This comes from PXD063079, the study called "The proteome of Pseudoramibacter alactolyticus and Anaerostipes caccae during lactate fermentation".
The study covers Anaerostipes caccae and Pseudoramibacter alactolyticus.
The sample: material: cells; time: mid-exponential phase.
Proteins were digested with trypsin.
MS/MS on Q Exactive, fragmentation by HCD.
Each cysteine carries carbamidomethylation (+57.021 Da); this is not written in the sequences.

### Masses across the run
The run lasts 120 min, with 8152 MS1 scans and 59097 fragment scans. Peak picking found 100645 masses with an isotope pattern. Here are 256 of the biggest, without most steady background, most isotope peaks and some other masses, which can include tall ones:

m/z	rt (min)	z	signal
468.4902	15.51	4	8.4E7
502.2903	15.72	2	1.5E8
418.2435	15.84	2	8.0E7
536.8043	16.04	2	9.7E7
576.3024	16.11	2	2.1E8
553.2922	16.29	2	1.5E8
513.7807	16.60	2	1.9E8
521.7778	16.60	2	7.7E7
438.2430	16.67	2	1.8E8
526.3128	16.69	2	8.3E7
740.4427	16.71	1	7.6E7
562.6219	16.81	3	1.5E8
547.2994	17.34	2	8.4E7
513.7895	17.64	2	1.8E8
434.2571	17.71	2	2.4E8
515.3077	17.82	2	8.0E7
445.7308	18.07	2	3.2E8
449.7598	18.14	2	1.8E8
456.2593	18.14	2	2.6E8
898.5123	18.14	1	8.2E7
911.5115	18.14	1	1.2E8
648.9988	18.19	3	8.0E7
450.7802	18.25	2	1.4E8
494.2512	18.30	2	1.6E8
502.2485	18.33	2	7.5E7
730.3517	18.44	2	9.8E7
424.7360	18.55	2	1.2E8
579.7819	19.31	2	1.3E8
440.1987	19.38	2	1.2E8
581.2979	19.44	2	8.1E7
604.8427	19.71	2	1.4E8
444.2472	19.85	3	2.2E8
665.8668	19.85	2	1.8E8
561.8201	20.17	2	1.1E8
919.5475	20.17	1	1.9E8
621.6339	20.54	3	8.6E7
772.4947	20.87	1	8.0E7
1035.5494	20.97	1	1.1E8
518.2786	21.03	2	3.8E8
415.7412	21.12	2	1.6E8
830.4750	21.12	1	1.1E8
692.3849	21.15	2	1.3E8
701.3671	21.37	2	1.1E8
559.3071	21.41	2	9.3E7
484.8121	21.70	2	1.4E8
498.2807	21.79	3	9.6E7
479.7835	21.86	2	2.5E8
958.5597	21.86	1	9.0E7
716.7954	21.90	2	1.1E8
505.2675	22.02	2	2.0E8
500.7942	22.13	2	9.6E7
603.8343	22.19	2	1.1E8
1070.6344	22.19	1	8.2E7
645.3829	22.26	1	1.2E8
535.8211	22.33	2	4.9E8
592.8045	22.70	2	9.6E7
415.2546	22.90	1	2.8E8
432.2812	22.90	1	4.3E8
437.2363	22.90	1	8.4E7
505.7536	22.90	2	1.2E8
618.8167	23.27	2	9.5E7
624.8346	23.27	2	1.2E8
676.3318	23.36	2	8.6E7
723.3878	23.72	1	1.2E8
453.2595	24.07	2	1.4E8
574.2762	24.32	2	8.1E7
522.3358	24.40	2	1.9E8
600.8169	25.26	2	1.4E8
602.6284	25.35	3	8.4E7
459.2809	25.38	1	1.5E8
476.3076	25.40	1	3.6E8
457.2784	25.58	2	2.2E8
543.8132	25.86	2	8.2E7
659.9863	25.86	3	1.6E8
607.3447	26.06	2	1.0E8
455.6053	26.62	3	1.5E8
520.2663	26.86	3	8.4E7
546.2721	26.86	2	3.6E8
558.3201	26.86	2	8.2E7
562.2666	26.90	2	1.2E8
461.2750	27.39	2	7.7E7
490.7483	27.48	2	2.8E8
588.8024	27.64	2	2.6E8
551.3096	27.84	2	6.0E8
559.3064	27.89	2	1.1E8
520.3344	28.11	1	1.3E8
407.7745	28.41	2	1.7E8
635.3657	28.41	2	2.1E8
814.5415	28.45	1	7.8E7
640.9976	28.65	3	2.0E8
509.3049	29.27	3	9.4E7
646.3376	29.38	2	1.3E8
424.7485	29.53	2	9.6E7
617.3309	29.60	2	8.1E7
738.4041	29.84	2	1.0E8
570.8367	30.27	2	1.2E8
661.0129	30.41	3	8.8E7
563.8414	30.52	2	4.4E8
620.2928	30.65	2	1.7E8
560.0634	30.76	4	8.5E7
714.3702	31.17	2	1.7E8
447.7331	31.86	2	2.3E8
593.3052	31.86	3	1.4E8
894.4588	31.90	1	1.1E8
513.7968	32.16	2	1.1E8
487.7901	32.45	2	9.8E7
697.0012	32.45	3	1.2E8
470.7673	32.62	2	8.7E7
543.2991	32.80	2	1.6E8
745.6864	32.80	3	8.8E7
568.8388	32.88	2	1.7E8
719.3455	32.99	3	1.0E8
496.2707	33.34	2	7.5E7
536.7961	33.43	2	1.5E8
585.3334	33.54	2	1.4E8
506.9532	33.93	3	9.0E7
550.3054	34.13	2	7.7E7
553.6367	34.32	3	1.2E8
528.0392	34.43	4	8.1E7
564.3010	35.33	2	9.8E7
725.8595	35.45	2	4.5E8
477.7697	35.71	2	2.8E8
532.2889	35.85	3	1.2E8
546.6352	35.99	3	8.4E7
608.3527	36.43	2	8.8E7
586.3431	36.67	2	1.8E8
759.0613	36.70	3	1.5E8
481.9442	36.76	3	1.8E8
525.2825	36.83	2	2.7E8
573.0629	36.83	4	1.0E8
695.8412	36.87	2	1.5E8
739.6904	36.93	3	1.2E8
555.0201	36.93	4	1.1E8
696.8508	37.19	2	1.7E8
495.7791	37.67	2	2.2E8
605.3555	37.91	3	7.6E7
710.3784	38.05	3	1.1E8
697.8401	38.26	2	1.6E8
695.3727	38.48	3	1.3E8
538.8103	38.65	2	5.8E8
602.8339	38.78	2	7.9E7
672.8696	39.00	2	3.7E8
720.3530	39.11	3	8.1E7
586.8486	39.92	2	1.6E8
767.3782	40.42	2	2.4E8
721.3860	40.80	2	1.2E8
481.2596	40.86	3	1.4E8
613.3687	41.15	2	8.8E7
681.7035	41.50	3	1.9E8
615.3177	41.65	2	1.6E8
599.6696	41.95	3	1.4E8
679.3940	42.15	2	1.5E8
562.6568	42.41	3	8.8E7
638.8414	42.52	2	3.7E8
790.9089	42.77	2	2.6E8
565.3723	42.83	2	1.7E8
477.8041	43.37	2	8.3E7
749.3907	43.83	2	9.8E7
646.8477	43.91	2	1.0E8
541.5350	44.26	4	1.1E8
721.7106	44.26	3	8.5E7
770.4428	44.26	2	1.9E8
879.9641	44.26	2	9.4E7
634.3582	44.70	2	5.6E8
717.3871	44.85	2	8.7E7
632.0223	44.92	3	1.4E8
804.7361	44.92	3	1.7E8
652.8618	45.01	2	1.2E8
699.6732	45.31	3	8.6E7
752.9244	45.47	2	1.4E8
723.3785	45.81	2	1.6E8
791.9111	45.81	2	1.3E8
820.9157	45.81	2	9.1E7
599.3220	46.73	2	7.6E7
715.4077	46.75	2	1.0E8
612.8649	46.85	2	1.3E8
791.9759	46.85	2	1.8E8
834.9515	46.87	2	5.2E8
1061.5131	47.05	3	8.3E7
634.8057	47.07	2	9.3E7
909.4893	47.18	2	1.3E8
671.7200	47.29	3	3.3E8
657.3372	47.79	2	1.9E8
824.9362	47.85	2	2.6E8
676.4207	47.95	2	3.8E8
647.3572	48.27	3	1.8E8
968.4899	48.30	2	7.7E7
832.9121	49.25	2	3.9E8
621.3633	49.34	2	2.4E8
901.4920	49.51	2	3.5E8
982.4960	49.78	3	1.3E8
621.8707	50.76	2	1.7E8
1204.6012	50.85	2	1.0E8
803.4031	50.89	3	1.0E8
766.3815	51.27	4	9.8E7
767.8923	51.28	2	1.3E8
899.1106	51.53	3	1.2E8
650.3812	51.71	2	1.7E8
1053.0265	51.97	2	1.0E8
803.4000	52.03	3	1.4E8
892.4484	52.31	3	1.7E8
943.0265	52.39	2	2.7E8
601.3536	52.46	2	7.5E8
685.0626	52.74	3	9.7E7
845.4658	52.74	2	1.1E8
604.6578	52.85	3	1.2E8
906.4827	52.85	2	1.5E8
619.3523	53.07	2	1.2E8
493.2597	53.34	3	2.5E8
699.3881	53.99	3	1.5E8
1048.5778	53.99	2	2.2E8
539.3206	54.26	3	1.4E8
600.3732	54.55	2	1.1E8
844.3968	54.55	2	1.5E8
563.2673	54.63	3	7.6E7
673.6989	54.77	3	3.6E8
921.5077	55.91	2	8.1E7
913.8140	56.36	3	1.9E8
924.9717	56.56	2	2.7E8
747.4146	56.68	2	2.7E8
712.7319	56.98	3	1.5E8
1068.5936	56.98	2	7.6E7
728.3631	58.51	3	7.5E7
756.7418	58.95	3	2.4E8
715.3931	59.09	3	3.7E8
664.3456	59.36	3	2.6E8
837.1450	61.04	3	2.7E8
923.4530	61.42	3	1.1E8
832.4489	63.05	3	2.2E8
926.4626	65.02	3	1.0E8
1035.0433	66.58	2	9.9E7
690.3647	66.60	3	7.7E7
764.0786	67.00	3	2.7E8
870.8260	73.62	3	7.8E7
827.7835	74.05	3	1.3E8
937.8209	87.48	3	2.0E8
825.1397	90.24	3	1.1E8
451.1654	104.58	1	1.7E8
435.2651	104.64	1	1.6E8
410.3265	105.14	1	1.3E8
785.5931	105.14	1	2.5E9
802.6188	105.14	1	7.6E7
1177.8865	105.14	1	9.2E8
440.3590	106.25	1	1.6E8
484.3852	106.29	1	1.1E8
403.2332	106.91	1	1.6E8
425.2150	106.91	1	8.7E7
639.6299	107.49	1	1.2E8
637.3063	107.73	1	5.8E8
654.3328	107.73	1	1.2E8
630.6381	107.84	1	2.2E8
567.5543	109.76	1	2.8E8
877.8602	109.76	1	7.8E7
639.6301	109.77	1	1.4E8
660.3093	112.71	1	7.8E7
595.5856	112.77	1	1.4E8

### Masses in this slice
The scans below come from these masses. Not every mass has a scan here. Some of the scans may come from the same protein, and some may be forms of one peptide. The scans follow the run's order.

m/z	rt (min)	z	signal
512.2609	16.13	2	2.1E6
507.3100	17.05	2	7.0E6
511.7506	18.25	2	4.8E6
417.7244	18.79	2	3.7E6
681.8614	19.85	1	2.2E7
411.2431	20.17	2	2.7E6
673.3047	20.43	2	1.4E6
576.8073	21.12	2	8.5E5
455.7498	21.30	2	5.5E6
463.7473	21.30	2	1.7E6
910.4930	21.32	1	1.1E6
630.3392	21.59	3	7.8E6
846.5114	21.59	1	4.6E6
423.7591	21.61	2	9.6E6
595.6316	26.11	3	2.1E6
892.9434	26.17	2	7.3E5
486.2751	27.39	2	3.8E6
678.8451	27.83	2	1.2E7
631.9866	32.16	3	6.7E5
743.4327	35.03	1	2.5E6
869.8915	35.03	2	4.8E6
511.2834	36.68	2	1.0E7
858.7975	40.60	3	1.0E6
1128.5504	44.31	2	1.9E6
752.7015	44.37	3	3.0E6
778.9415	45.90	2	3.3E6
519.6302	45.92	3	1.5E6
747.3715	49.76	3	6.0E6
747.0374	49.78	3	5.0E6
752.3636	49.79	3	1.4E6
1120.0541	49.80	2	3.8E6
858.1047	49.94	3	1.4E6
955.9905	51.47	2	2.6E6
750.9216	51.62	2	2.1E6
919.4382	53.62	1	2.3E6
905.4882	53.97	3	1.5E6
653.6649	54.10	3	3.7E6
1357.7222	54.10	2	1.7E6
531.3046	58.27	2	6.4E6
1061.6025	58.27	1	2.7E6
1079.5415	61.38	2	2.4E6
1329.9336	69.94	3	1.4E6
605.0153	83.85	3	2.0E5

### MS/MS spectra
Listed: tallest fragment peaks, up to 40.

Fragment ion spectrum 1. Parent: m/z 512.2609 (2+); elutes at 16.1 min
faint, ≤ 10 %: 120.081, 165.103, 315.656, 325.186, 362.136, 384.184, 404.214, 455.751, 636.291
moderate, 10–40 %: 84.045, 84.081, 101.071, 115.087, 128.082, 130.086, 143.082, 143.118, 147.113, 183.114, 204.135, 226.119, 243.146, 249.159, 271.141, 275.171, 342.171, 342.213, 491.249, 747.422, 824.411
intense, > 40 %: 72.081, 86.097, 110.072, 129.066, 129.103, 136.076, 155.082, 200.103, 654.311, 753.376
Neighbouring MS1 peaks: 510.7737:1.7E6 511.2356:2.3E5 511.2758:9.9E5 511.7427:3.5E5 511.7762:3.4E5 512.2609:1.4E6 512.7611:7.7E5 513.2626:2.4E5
Fragment ions:
ion	m/z
imm. V	72.081
imm. E-H2O	84.045
imm. K-NH3	84.081
a2	101.071
int AA-CO	115.087
b2	129.066
y1-H2O	129.103
y1-NH3	130.086
imm. Y	136.076
int AA	143.082
y1	147.113
b3	200.103
y2	204.135
a4	243.146
b4	271.141
y3	275.171
y4	404.214
y5	491.249
y6	654.311
y7	753.376
y8	824.411
Potential peptides:
1. AGAAVYSEAGK 99%

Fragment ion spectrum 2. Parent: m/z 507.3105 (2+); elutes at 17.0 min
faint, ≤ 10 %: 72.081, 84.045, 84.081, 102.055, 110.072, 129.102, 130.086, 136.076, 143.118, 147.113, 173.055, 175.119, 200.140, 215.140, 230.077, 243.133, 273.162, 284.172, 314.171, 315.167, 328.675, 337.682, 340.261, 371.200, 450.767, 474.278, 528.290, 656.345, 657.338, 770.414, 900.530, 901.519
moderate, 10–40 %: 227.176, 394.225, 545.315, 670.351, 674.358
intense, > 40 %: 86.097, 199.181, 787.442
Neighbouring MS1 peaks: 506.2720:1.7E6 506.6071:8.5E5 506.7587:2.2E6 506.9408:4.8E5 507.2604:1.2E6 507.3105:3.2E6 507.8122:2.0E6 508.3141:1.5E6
Fragment ions:
ion	m/z
imm. E-H2O	84.045
imm. K-NH3	84.081
imm. L/I	86.097
imm. E	102.055
y1	175.119
a2	199.181
int IE-CO	215.140
b2	227.176
int IE	243.133
y5^2+	273.162
int IEA	314.171
y6-H2O^2+	328.675
y6^2+	337.682
b3	340.261
y7^2+	394.225
y8^2+	450.767
y4	474.278
y5-NH3	528.290
y5	545.315
y6-H2O	656.345
y6-NH3	657.338
y6	674.358
y7-NH3	770.414
y7	787.442
y8	900.530
Potential peptides:
1. ILIEAGNKR 99%

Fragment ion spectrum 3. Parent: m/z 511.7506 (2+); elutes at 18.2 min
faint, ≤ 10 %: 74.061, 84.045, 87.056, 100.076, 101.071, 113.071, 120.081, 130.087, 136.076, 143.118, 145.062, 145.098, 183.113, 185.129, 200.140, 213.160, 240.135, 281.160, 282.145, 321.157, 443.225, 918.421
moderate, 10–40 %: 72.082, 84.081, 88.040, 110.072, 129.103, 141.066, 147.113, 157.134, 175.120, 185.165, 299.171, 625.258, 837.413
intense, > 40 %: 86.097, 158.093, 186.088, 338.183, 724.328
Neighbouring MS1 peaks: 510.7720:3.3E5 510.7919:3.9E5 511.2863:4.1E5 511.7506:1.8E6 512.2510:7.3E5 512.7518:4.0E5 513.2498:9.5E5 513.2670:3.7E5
Fragment ions:
ion	m/z
imm. V	72.082
imm. L/I	86.097
a1	87.056
imm. D	88.040
imm. Y	136.076
int AI-CO	157.134
a2	158.093
y1	175.120
int AI	185.129
int IV-CO	185.165
b2	186.088
int IV	213.160
b3-H2O	281.160
b3-NH3	282.145
b3	299.171
y2-NH3	321.157
y2	338.183
y5	625.258
y6	724.328
y7	837.413
Potential peptides:
1. NAIVDGDYR 99%

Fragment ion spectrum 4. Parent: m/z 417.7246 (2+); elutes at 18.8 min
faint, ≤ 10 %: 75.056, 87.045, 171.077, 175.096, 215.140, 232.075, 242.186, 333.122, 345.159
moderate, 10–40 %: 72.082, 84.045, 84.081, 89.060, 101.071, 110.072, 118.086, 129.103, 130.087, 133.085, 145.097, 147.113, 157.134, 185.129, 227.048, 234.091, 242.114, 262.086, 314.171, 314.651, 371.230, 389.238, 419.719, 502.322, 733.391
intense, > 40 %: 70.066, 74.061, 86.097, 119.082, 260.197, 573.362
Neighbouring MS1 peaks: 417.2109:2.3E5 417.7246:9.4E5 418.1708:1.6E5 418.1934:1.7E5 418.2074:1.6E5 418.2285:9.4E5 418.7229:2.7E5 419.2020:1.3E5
Fragment ions:
ion	m/z
a1	74.061
imm. E-H2O	84.045
imm. K-NH3	84.081
imm. L/I	86.097
y1-H2O	129.103
y1-NH3	130.087
y1	147.113
int AI-CO	157.134
int AI	185.129
int CA	232.075
a2	234.091
y2-H2O	242.186
y2	260.197
b2	262.086
int AIE	314.171
b3	333.122
int CAI	345.159
y3-H2O	371.230
y3	389.238
y4	502.322
y5	573.362
y6	733.391
Potential peptides:
1. TCAIELK 99%

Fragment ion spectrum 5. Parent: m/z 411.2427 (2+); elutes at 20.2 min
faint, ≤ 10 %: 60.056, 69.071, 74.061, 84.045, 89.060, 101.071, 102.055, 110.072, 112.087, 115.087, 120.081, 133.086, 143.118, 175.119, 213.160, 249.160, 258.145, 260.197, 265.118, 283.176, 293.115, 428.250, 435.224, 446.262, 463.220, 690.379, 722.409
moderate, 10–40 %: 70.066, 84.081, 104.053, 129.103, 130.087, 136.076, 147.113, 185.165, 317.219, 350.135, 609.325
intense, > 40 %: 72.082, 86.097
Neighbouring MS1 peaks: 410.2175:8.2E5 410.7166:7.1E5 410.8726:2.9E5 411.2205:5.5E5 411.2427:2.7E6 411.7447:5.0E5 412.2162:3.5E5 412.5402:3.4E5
Fragment ions:
ion	m/z
imm. V	72.082
imm. E-H2O	84.045
imm. K-NH3	84.081
imm. L/I	86.097
imm. E	102.055
y1-H2O	129.103
y1-NH3	130.087
imm. Y	136.076
y1	147.113
a2	185.165
b2	213.160
y2	260.197
int YE-CO	265.118
int YE	293.115
y3	317.219
int YEG	350.135
y4-H2O	428.250
y4	446.262
int IYEG	463.220
y5	609.325
y6	722.409
Potential peptides:
1. VIYEGLK 99%

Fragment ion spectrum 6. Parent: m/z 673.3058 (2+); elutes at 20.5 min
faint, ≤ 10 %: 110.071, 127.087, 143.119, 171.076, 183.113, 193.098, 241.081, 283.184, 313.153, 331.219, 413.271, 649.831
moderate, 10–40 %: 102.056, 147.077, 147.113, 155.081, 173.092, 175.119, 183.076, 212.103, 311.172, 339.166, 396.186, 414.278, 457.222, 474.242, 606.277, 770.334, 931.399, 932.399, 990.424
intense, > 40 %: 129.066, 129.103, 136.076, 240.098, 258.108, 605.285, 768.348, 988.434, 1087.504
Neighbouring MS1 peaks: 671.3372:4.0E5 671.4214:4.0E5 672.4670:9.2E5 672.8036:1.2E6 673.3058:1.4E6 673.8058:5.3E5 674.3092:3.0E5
Fragment ions:
ion	m/z
a1	102.056
imm. Y	136.076
y1	175.119
b2-H2O	240.098
b2-NH3	241.081
b2	258.108
b3-H2O	339.166
b4-H2O	396.186
y4-NH3	457.222
y4	474.242
y5	605.285
y6	768.348
y7	931.399
y7 isotope	932.399
y8	988.434
y9	1087.504
Potential peptides:
1. EQVGYYMNNAR isolated at M+1 99%

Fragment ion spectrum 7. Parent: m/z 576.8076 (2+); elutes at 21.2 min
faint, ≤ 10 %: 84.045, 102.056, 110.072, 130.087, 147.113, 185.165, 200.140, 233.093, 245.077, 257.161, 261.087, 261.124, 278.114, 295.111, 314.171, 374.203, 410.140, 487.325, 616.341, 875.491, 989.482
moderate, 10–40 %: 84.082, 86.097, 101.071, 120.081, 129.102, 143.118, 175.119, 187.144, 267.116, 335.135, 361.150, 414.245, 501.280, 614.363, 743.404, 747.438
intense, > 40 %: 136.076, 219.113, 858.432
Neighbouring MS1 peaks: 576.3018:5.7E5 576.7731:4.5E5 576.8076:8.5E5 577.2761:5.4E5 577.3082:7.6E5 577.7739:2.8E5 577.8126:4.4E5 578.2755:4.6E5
Fragment ions:
ion	m/z
imm. Q-NH3	84.045
imm. K-NH3	84.082
imm. L/I	86.097
imm. Q	101.071
y1-H2O	129.102
y1-NH3	130.087
imm. Y	136.076
y1	147.113
y2-H2O	257.161
b2-NH3	261.087
b2	278.114
b3	335.135
y4	487.325
y6	747.438
y8	875.491
b9-NH3	989.482
Potential peptides:
1. YNGAPYIVQK 99%
Probable co-eluting peptide: YMDELSPAAR/2 at m/z 576.77, with y1 175.119, b2 295.111, b3 410.140, y4 414.245, y5 501.280, y6 614.363, y7 743.404, y8 858.432

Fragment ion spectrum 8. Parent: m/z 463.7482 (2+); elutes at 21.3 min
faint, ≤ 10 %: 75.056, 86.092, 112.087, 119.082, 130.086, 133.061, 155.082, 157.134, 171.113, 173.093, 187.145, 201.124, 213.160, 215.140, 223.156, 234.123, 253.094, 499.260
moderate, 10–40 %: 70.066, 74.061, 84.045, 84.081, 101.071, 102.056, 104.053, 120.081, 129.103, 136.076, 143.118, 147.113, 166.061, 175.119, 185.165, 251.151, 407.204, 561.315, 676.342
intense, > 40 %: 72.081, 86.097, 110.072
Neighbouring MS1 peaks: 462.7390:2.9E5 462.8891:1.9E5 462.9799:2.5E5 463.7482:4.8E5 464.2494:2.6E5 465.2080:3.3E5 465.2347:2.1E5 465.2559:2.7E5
Fragment ions:
ion	m/z
imm. L/I	86.097
imm. H	110.072
imm. R-NH3	112.087
y1	175.119
a2	223.156
b2	251.151
y6^2+	407.204
y4	561.315
y5	676.342
Potential peptides:
1. LHDLW[Oxidation]AR 70%

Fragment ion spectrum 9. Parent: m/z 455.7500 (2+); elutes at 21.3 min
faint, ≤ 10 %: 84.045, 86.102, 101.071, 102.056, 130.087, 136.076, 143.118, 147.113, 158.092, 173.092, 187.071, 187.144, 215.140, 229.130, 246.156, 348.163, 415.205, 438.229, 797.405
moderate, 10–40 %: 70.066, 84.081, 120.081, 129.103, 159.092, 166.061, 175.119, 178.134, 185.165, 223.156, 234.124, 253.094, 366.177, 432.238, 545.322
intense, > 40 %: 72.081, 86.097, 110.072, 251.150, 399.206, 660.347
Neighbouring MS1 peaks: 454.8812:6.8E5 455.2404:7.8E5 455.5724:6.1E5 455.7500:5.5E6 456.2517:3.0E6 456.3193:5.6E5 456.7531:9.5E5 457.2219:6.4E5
Fragment ions:
ion	m/z
imm. L/I	86.097
imm. H	110.072
y1-NH3	158.092
imm. W	159.092
y1	175.119
a2	223.156
y2-NH3	229.130
y2	246.156
b2	251.150
int HD	253.094
b3-H2O	348.163
b3	366.177
y6^2+	399.206
y3-NH3	415.205
y3	432.238
y4	545.322
y5	660.347
y6	797.405
Potential peptides:
1. LHDLWAR 99%

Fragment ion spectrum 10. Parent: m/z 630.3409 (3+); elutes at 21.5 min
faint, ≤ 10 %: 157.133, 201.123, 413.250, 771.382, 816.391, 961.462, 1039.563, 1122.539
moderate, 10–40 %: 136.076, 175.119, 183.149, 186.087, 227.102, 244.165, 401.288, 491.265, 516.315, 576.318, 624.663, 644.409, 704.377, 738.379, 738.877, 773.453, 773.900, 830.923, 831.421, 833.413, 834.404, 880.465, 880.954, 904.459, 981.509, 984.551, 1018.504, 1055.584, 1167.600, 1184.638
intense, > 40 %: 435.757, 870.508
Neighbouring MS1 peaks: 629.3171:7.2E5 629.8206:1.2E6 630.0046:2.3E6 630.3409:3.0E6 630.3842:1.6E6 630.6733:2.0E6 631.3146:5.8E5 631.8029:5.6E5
Fragment ions:
ion	m/z
imm. Y	136.076
y1	175.119
int NA	186.087
int PE	227.102
y3	401.288
b4	413.250
y7^2+	435.757
y4	516.315
b5	576.318
y5	644.409
b6	704.377
y12^2+	738.379
y12^2+ isotope	738.877
y6	773.453
y13^2+	773.900
b7-NH3	816.391
y14^2+	830.923
y14^2+ isotope	831.421
b7	833.413
y7	870.508
y15^2+	880.465
b8	904.459
y8	984.551
b9	1018.504
y9	1055.584
y10-NH3	1167.600
y10	1184.638
Potential peptides:
1. KVNAYQEANPEKDLIR isolated at M+1 99%

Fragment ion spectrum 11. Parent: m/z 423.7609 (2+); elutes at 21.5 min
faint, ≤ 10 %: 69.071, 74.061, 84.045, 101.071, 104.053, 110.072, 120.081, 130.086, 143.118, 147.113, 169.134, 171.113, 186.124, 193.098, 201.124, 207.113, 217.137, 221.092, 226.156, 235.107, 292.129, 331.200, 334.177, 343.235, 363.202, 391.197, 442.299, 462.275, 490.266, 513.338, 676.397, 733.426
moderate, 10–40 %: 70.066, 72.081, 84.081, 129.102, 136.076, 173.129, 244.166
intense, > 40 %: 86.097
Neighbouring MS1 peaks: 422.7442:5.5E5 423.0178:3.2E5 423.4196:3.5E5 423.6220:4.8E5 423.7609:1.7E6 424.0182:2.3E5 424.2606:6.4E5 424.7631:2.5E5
Fragment ions:
ion	m/z
imm. P	70.066
imm. V	72.081
imm. K-NH3	84.081
imm. L/I	86.097
y1-H2O	129.102
y1-NH3	130.086
imm. Y	136.076
a2	143.118
y1	147.113
b2	171.113
int GY-CO	193.098
int YA-CO	207.113
int GY	221.092
y2-H2O	226.156
int YA	235.107
y2	244.166
int GYA	292.129
b3	334.177
y3	343.235
int GYAV	391.197
y4	442.299
y5	513.338
y6	676.397
y7	733.426
Potential peptides:
1. LGYAVVPK 99%

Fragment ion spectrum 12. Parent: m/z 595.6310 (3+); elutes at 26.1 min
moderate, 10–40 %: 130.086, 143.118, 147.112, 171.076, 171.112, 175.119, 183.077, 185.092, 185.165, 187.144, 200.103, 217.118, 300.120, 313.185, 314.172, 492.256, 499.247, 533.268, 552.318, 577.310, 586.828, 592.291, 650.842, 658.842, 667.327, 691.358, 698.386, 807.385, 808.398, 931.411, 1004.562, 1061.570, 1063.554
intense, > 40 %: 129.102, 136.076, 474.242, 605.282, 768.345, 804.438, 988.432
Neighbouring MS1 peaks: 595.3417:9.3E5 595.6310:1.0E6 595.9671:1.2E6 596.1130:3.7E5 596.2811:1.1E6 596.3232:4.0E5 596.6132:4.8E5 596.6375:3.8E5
Fragment ions:
ion	m/z
imm. Y	136.076
y1	175.119
b2-NH3	183.077
b2	200.103
b3	313.185
y4	474.242
b5-H2O	552.318
y5	605.282
b6	698.386
y6	768.345
y7	931.411
y8	988.432
Potential peptides:
1. AQLKEQVGYYMNNAR 99%

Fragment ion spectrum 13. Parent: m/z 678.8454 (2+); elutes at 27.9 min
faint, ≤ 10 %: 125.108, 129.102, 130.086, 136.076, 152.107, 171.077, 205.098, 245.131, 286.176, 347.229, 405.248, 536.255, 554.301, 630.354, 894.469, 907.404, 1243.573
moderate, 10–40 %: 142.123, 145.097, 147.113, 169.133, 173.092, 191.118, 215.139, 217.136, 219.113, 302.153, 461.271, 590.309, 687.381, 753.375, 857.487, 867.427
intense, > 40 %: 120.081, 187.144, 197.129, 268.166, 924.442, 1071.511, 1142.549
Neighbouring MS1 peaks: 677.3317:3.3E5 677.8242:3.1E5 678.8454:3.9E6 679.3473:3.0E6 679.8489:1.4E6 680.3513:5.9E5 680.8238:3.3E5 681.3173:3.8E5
Fragment ions:
ion	m/z
imm. F	120.081
y1-H2O	129.102
y1-NH3	130.086
imm. Y	136.076
int TA-CO	145.097
y1	147.113
int TA	173.092
a2	187.144
int AF-CO	191.118
b2-H2O	197.129
int FG	205.098
b2	215.139
int AF	219.113
b3-H2O	268.166
b3	286.176
y3	347.229
y4	461.271
y9^2+	536.255
y5	590.309
y6	753.375
y7	867.427
y8-NH3	907.404
y8	924.442
y9	1071.511
y10	1142.549
Potential peptides:
1. LTAFGNYENTVK 99%

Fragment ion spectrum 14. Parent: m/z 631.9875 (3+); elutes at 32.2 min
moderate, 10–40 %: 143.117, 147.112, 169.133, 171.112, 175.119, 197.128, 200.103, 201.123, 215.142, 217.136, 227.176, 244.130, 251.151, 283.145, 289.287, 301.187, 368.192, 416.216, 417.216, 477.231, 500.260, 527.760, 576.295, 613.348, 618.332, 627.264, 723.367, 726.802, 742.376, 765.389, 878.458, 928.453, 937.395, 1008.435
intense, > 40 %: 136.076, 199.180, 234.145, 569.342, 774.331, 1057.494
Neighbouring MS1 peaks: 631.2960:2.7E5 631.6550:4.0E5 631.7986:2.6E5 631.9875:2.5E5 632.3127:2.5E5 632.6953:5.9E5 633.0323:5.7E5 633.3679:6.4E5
Fragment ions:
ion	m/z
y1	147.112
y2-NH3	201.123
y5	477.231
b5	500.260
y6	576.295
b6	613.348
y7	723.367
b7	742.376
b9	928.453
b10	1057.494
Potential peptides:
1. SRGAQIEADEIFVSDGAK isolated at M+1 99%

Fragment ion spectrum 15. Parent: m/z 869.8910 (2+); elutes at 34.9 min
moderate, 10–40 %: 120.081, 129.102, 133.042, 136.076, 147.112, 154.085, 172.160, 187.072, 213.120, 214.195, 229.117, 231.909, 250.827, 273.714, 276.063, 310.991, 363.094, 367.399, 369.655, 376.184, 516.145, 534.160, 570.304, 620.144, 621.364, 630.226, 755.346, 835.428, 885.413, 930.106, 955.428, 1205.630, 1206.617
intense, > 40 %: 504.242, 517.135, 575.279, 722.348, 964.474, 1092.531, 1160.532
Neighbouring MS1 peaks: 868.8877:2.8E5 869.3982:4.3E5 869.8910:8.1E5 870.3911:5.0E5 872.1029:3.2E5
Fragment ions:
ion	m/z
imm. F	120.081
y1-H2O	129.102
a1	133.042
y1	147.112
b2	276.063
b3	363.094
y3	376.184
y4	504.242
b5-H2O	516.145
b5-NH3	517.135
b5	534.160
y5	575.279
b6-NH3	630.226
y6	722.348
y7	835.428
y8	964.474
y9	1092.531
y10	1205.630
Potential peptides:
1. CDSGNIQEIFAQDNK 99%

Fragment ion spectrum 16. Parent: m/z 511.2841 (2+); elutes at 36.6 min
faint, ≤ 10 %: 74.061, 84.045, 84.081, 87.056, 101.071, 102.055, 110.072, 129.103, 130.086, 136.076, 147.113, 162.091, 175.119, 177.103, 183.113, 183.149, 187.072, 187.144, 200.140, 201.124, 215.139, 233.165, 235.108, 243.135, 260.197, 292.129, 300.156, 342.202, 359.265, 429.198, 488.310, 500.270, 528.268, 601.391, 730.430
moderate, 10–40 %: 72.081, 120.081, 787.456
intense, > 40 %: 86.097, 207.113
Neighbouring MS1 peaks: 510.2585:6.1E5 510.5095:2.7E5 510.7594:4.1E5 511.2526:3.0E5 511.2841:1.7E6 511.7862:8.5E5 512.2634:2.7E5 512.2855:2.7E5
Fragment ions:
ion	m/z
imm. V	72.081
imm. E-H2O	84.045
imm. K-NH3	84.081
imm. L/I	86.097
imm. E	102.055
imm. F	120.081
y1-H2O	129.103
y1-NH3	130.086
y1	147.113
int GE	187.072
a2	207.113
int EL-CO	215.139
b2	235.108
int EL	243.135
y2	260.197
b3	292.129
int GEL	300.156
int LEV	342.202
y3	359.265
int GELE	429.198
y4	488.310
y5	601.391
y6	730.430
y7	787.456
Potential peptides:
1. SFGELEVLK 99%

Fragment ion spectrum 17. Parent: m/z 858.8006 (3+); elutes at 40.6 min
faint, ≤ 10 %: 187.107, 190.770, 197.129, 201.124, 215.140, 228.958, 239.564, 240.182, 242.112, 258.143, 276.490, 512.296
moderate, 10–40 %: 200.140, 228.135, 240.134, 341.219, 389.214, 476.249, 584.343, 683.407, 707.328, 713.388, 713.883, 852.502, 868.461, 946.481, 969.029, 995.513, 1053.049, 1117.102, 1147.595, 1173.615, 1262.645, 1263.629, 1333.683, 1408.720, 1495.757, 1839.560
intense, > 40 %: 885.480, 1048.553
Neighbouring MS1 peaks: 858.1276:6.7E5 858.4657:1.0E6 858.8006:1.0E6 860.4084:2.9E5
Fragment ions:
ion	m/z
a2	200.140
int LS	201.124
b2	228.135
y2-NH3	258.143
b3	341.219
y4	389.214
y5	476.249
b5	584.343
b6	683.407
b13^2+	713.388
y9-NH3	868.461
y9	885.480
y10	1048.553
y11	1147.595
y12	1262.645
y13	1333.683
b13-NH3	1408.720
Potential peptides:
1. NLLKDVGLEEKADVYPAQLSGGQK isolated at M+2 90%

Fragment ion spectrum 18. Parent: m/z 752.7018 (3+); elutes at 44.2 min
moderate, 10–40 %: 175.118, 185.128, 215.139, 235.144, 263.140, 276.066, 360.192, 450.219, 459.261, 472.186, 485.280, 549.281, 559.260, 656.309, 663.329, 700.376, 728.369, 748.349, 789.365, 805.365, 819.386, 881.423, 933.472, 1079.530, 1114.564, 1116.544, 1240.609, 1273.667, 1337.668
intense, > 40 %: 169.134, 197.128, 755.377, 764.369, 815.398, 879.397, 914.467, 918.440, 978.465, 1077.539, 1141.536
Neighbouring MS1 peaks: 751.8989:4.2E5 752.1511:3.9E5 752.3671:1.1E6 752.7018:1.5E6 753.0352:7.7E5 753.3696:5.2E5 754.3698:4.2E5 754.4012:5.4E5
Fragment ions:
ion	m/z
int PV-CO	169.134
y1	175.118
b2	185.128
int PV	197.128
int VY-CO	235.144
int VY	263.140
int CD	276.066
int PVY	360.192
y4	450.219
int VYPV	459.261
int VCDP	472.186
y5	549.281
b5	559.260
b6	656.309
y6	663.329
y7-CH4SO	700.376
b7	755.377
y7	764.369
y8-CH4SO	815.398
y8	879.397
y9-CH4SO	914.467
b8	918.440
y9	978.465
y10-CH4SO	1077.539
b10	1114.564
y10	1141.536
y11	1240.609
y12	1337.668
Potential peptides:
1. IAVCDPVYPVYVDTNVM[Oxidation]AGR isolated at M+1 99%

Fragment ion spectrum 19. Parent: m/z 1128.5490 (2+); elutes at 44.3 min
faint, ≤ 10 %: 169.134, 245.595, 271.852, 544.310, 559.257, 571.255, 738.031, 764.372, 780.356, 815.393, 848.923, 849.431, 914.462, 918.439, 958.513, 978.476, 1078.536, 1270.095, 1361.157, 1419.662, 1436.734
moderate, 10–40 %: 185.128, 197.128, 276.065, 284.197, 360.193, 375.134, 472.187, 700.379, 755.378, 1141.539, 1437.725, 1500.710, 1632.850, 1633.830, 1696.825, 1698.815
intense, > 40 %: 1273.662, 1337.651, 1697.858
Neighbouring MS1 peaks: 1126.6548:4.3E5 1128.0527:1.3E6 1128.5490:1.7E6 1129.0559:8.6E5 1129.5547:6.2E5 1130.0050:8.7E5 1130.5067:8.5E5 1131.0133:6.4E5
Fragment ions:
ion	m/z
b2	185.128
b3	284.197
int PVY	360.193
int VCD	375.134
int VCDP	472.187
b5	559.257
y7-CH4SO	700.379
b7	755.378
y7	764.372
y15^2+	848.923
y15^2+ isotope	849.431
b8	918.439
y9	978.476
y10	1141.539
y12-CH4SO	1273.662
y12	1337.651
y13	1500.710
y15	1696.825
Potential peptides:
1. IAVCDPVYPVYVDTNVM[Oxidation]AGR isolated at M+1 90%

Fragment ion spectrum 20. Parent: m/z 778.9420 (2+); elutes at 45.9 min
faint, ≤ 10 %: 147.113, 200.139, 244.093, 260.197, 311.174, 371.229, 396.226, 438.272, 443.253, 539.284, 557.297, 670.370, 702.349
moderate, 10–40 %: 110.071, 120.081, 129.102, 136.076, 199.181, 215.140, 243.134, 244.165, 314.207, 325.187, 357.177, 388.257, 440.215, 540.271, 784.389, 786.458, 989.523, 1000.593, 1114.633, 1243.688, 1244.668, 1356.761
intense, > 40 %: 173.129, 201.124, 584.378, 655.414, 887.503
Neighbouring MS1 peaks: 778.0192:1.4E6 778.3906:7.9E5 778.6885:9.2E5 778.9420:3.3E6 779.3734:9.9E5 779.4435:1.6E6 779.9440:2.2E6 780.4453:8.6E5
Fragment ions:
ion	m/z
y1-H2O	129.102
y1	147.113
a2	173.129
b2	201.124
int IT	215.140
int LE	243.134
int EN	244.093
y2	260.197
b3	314.207
int PVQ	325.187
int LEN	357.177
y3-NH3	371.229
y3	388.257
int APVQ	396.226
int PVQL	438.272
b4	443.253
b5-H2O	539.284
b5-NH3	540.271
b5	557.297
y5	584.378
y6	655.414
b6	670.370
y7	786.458
y8	887.503
y9	1000.593
y10	1114.633
y11	1243.688
y12	1356.761
Potential peptides:
1. TVLENITMAPVQLK 99%

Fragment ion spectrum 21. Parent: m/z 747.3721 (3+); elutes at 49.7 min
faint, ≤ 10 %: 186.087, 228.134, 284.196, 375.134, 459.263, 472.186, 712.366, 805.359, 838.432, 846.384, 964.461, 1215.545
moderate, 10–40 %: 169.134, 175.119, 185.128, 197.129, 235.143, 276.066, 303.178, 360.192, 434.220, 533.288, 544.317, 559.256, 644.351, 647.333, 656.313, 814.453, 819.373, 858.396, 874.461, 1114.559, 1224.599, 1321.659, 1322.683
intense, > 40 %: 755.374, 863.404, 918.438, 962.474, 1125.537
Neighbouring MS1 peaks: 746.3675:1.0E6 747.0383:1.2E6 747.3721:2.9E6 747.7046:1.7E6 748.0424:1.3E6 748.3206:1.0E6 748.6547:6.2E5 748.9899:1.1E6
Fragment ions:
ion	m/z
int PV-CO	169.134
y1	175.119
b2	185.128
int PV	197.129
int CD	276.066
b3	284.196
y3	303.178
int PVY	360.192
int VCD	375.134
y4	434.220
int VYPV	459.263
int VCDP	472.186
y5	533.288
b5	559.256
y6	647.333
b6	656.313
b7	755.374
y8-NH3	846.384
y8	863.404
b8	918.438
y9	962.474
b10	1114.559
y10	1125.537
y11	1224.599
y12	1321.659
Potential peptides:
1. IAVCDPVYPVYVDTNVMAGR isolated at M+1 99%

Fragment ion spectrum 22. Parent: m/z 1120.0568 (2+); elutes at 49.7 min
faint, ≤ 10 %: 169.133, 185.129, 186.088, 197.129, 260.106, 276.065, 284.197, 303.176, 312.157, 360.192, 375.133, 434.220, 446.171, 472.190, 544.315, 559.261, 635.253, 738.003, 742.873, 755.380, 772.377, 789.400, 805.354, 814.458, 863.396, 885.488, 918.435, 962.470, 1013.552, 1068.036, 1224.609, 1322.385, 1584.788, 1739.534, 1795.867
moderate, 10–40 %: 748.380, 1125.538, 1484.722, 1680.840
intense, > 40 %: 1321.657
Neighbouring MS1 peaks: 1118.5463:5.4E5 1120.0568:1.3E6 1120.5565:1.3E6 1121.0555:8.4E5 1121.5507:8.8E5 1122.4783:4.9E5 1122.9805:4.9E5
Fragment ions:
ion	m/z
int PV-CO	169.133
b2	185.129
int PV	197.129
int VC	260.106
int CD	276.065
b3	284.197
y3	303.176
int DPV	312.157
int PVY	360.192
int VCD	375.133
y4	434.220
int AVCD	446.171
int VCDP	472.190
b5	559.261
y13^2+	742.873
y7	748.380
b7	755.380
y8	863.396
b8	918.435
y9	962.470
y10	1125.538
y11	1224.609
y12	1321.657
y13	1484.722
y15	1680.840
y16	1795.867
Potential peptides:
1. IAVCDPVYPVYVDTNVMAGR 90%

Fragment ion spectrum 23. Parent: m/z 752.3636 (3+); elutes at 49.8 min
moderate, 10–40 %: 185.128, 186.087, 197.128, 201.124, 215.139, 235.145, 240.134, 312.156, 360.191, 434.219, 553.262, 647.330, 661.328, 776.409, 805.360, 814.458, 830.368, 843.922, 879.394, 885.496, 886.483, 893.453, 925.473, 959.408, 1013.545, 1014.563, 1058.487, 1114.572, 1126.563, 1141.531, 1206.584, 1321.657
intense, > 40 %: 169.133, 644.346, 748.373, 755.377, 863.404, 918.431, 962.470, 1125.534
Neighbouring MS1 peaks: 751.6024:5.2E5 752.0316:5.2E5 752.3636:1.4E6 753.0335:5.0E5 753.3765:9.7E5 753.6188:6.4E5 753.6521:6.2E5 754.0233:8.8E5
Relative to scan 22, the neutral mass is about 15.97 Da heavier. The peaks in common include that scan's b2, y4, y7, y8, y9, y10 and y12.
Fragment ions:
ion	m/z
b2	185.128
int VYP	360.191
y4	434.219
y6	647.330
y12^2+	661.328
y7	748.373
y8	863.404
y9	962.470
y10	1125.534
y11-H2O	1206.584
y12	1321.657
Potential peptides:
1. IAVCDP[Oxidation]VYPVYVDTNVMAGR 65%
2. IAVCDPVYP[Oxidation]VYVDTNVMAGR 25%
The doubt is over which residue is modified.

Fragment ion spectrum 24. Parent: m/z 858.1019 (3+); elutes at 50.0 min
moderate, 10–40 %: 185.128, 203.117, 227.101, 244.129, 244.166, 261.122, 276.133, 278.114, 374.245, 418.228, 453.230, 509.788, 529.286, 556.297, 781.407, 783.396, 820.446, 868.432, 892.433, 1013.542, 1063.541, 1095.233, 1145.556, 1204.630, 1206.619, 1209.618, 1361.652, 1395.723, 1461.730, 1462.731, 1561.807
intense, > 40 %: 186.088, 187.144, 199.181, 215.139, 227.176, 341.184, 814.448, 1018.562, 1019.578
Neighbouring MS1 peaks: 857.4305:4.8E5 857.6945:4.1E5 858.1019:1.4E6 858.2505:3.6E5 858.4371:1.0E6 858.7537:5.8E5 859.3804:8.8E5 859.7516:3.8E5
Fragment ions:
ion	m/z
a2	199.181
b2	227.176
y2	244.166
int GGY	278.114
y3-NH3	341.184
b3	374.245
y9^2+	509.788
y14^2+	781.407
y9	1018.562
y11	1204.630
y13	1462.731
y14	1561.807
Potential peptides:
1. IIFMDGGYIVEQ[Deamidated]GEPHELLANPK isolated at M+1 80%

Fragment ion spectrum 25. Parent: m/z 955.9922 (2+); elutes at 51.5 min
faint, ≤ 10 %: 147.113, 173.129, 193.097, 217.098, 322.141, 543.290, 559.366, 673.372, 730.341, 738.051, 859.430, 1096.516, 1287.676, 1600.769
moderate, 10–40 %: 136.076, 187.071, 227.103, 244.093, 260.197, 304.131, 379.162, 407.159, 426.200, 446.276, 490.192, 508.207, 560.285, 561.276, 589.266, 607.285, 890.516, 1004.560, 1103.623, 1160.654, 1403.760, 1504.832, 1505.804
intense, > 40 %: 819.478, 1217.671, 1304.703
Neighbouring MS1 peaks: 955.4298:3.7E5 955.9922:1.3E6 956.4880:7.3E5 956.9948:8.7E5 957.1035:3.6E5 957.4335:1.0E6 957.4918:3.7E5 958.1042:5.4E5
Fragment ions:
ion	m/z
imm. Y	136.076
y1	147.113
b2	187.071
b3	244.093
y2	260.197
int GYT-H2O	304.131
int GYT	322.141
a4	379.162
b4	407.159
y3	446.276
b5-H2O	490.192
b5	508.207
y4	559.366
int PYIW	560.285
b6-H2O	589.266
int PYIWL	673.372
y6	819.478
y7	890.516
y8	1004.560
y9	1103.623
y10	1160.654
y11	1217.671
y12-NH3	1287.676
y12	1304.703
y13	1403.760
y14	1504.832
Potential peptides:
1. DAGYTVSGGVNAPYIWLK 99%

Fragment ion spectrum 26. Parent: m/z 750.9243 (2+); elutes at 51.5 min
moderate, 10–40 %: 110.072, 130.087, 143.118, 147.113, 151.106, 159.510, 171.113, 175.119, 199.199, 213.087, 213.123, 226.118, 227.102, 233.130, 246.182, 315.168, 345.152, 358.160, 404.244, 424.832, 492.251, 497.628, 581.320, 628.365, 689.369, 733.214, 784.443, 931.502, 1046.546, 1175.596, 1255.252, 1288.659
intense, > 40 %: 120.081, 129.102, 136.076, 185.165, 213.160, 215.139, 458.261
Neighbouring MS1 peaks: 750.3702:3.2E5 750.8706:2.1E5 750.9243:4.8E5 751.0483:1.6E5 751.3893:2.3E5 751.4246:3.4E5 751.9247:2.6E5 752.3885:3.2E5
Fragment ions:
ion	m/z
imm. F	120.081
y1-H2O	129.102
y1-NH3	130.087
int GI-CO	143.118
y1	147.113
int GI	171.113
a2	185.165
int PD	213.087
b2	213.160
y2	246.182
int IED	358.160
y4	458.261
y6	628.365
y10	1046.546
y11	1175.596
Potential peptides:
1. IVIEDFGVGIPDVK 99%

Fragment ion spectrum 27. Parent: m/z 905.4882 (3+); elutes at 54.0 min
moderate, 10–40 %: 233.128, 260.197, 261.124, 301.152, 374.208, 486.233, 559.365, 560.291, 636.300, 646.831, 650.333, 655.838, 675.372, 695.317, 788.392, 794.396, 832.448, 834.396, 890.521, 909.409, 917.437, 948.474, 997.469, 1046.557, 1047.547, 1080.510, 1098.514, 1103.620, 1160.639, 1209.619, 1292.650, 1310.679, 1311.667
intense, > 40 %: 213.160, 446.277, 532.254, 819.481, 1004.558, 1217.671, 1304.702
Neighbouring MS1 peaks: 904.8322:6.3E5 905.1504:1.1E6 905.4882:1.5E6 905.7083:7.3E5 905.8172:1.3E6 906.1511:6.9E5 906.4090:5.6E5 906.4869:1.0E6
Fragment ions:
ion	m/z
b2	213.160
int PY-CO	233.128
y2	260.197
int PY	261.124
int VSGG	301.152
int PYI	374.208
y3	446.277
y4	559.365
int PYIW	560.291
b12-H2O^2+	646.831
b12^2+	655.838
b6	675.372
y6	819.481
y7	890.521
y8	1004.558
b10	1046.557
y9	1103.620
y10	1160.639
b11	1209.619
y11	1217.671
b12-H2O	1292.650
y12	1304.702
b12	1310.679
Potential peptides:
1. VIYEGLKDAGYTVSGGVNAPYIWLK isolated at M+1 99%

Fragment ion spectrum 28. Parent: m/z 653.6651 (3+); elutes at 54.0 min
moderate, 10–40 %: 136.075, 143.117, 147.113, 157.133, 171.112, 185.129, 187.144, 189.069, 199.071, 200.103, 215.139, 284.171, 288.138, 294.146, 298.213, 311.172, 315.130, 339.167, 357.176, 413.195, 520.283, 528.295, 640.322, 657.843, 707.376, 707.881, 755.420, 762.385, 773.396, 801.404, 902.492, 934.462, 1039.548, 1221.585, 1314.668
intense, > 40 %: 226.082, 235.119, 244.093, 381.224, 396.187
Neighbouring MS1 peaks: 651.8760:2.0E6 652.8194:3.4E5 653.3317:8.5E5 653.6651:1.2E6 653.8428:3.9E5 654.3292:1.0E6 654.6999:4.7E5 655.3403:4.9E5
Fragment ions:
ion	m/z
int IG-CO	143.117
y1	147.113
int IG	171.112
int GM	189.069
b2-H2O	226.082
int PH	235.119
b2	244.093
y2	284.171
int GMV	288.138
b3-H2O	339.167
b3	357.176
y3	381.224
b4-H2O	396.187
int FQH	413.195
y8^2+	520.283
y4	528.295
y10^2+	657.843
y11^2+	707.376
y11^2+ isotope	707.881
y6	755.420
y13^2+	801.404
y7	902.492
y8	1039.548
y10	1314.668
Potential peptides:
1. ENIGMVFQHFNLFPHK isolated at M+1 99%

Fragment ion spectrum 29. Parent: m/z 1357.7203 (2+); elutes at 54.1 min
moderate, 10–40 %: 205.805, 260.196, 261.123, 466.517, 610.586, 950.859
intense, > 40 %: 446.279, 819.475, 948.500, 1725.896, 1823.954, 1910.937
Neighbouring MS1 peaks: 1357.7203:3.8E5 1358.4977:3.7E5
Fragment ions:
ion	m/z
y2	260.196
int PY	261.123
y3	446.279
y6	819.475
y18	1910.937
Potential peptides:
1. VIYEGLKDAGYTVSGGVNAPYIWLK isolated at M+1 60%

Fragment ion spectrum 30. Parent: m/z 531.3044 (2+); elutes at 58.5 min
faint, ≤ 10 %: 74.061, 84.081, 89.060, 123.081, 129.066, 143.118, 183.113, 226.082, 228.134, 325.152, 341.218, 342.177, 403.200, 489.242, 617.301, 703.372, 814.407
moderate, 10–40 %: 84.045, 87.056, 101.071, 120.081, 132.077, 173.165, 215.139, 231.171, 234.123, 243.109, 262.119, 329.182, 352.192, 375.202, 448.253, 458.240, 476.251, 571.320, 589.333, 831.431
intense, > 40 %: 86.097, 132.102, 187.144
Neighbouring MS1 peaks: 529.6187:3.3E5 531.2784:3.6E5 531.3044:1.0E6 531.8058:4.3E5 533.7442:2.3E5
Fragment ions:
ion	m/z
a1	74.061
imm. Q-NH3	84.045
imm. L/I	86.097
imm. N	87.056
imm. Q	101.071
imm. F	120.081
y1	132.102
a2	187.144
b2	215.139
int IN	228.134
y2	231.171
int NF-CO	234.123
int NQ	243.109
int NF	262.119
b3	329.182
y3-H2O	341.218
int NQV	342.177
int INF	375.202
a4	448.253
b4-H2O	458.240
b4	476.251
int NFLN	489.242
b5-H2O	571.320
b5	589.333
b6	703.372
b7-NH3	814.407
b7	831.431
Potential peptides:
1. TINFLNQVL 99%

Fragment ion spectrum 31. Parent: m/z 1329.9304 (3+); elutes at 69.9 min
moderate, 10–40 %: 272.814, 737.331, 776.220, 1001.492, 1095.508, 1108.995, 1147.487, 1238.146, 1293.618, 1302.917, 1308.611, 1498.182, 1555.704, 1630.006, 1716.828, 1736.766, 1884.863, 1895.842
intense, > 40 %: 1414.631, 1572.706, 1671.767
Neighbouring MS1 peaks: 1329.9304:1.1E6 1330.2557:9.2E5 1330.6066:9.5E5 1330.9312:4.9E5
Fragment ions:
ion	m/z
y25^2+	1293.618
y14	1414.631
y28^2+	1498.182
y29^2+	1555.704
y16	1572.706
y17	1671.767
Potential peptides:
1. TPDGM[Oxidation]SSWDFFDHLLEHAN[Deamidated]VVGTPGSGFGPSGEGYFR 30%
2. TPDGMSSW[Oxidation]DFFDHLLEHAN[Deamidated]VVGTPGSGFGPSGEGYFR 10%
The doubt is over which residue is modified.

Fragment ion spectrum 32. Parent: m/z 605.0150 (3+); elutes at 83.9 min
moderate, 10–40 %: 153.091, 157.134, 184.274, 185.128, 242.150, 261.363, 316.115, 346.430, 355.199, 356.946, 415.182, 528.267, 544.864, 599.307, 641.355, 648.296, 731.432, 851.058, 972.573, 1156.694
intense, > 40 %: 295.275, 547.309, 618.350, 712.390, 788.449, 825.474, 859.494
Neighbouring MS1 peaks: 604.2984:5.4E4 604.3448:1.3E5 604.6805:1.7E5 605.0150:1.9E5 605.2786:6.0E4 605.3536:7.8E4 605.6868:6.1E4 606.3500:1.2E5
Fragment ions: -
Potential peptides: not identified

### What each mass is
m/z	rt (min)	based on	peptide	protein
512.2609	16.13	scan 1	AGAAVYSEAGK	dapL
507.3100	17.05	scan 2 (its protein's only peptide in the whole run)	ILIEAGNKR	Phosphocarrier, HPr family (B0MAQ6) (rests on one peptide)
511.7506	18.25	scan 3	NAIVDGDYR	dapL
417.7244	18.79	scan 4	TCAIELK	dapL
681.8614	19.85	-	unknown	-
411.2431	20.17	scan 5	VIYEGLK	dapL
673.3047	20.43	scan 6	EQVGYYMNNAR isolated at M+1	dapL
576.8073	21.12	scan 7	YNGAPYIVQK	dapL
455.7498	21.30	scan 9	LHDLWAR	dapL
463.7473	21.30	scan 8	LHDLW[Oxidation]AR (uncertain)	dapL, if the peptide is right
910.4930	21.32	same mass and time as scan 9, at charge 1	LHDLWAR	dapL
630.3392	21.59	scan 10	KVNAYQEANPEKDLIR isolated at M+1	dapL
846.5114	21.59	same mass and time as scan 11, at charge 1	LGYAVVPK	dapL
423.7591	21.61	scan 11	LGYAVVPK	dapL
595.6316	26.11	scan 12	AQLKEQVGYYMNNAR	dapL
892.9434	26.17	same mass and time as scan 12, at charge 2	AQLKEQVGYYMNNAR	dapL
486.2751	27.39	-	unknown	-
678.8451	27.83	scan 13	LTAFGNYENTVK	dapL
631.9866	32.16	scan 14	SRGAQIEADEIFVSDGAK isolated at M+1	dapL
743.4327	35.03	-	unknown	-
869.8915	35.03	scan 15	CDSGNIQEIFAQDNK	dapL
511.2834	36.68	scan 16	SFGELEVLK	ABC transporter, ATP-binding protein (B0M9L3)
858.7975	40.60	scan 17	NLLKDVGLEEKADVYPAQLSGGQK isolated at M+2	ABC transporter, ATP-binding protein (B0M9L3)
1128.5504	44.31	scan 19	IAVCDPVYPVYVDTNVM[Oxidation]AGR isolated at M+1	dapL
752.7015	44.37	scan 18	IAVCDPVYPVYVDTNVM[Oxidation]AGR isolated at M+1	dapL
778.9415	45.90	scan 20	TVLENITMAPVQLK	ABC transporter, ATP-binding protein (B0M9L3)
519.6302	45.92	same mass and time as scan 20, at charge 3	TVLENITMAPVQLK	ABC transporter, ATP-binding protein (B0M9L3)
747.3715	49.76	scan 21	IAVCDPVYPVYVDTNVMAGR isolated at M+1	dapL
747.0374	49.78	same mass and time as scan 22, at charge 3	IAVCDPVYPVYVDTNVMAGR	dapL
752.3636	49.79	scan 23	IAVCDP[Oxidation]VYPVYVDTNVMAGR (site uncertain)	dapL
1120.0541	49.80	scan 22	IAVCDPVYPVYVDTNVMAGR	dapL
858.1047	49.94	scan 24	IIFMDGGYIVEQ[Deamidated]GEPHELLANPK isolated at M+1 (uncertain)	ABC transporter, ATP-binding protein (B0M9L3), if the peptide is right
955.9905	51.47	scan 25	DAGYTVSGGVNAPYIWLK	dapL
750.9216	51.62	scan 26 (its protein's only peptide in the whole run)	IVIEDFGVGIPDVK	spoIIAB (rests on one peptide)
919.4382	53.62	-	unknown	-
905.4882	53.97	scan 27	VIYEGLKDAGYTVSGGVNAPYIWLK isolated at M+1	dapL
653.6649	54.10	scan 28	ENIGMVFQHFNLFPHK isolated at M+1	ABC transporter, ATP-binding protein (B0M9L3)
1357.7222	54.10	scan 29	VIYEGLKDAGYTVSGGVNAPYIWLK isolated at M+1 (uncertain)	dapL, if the peptide is right
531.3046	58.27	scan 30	TINFLNQVL	ABC transporter, ATP-binding protein (B0M9L3)
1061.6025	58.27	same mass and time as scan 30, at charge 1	TINFLNQVL	ABC transporter, ATP-binding protein (B0M9L3)
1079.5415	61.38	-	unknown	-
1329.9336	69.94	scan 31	TPDGM[Oxidation]SSWDFFDHLLEHAN[Deamidated]VVGTPGSGFGPSGEGYFR (only a guess)	dapL, if the peptide is right
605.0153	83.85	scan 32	unknown	-

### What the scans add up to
- Scans 1, 3, 4, 5, 6, 7, 9, 10, 11, 12, 13, 14, 15, 18, 19, 21, 22, 23, 25 and 27: 16 peptides of LL-diaminopimelate aminotransferase (dapL, B0M8Z2, Anaerostipes caccae). These scans cover residues 23-38, 83-144, 240-246, 259-266, 275-281, 287-347 and 385-396 of its 404 residues. Scans 8, 29 and 31 may belong here too.
- Scans 16, 17, 20, 28 and 30: 5 peptides of ABC transporter, ATP-binding protein (ANACAC_00232, B0M9L3, Anaerostipes caccae). These scans cover residues 19-27, 86-115, 128-151 and 241-249 of its 249 residues. Scan 24 may belong here too.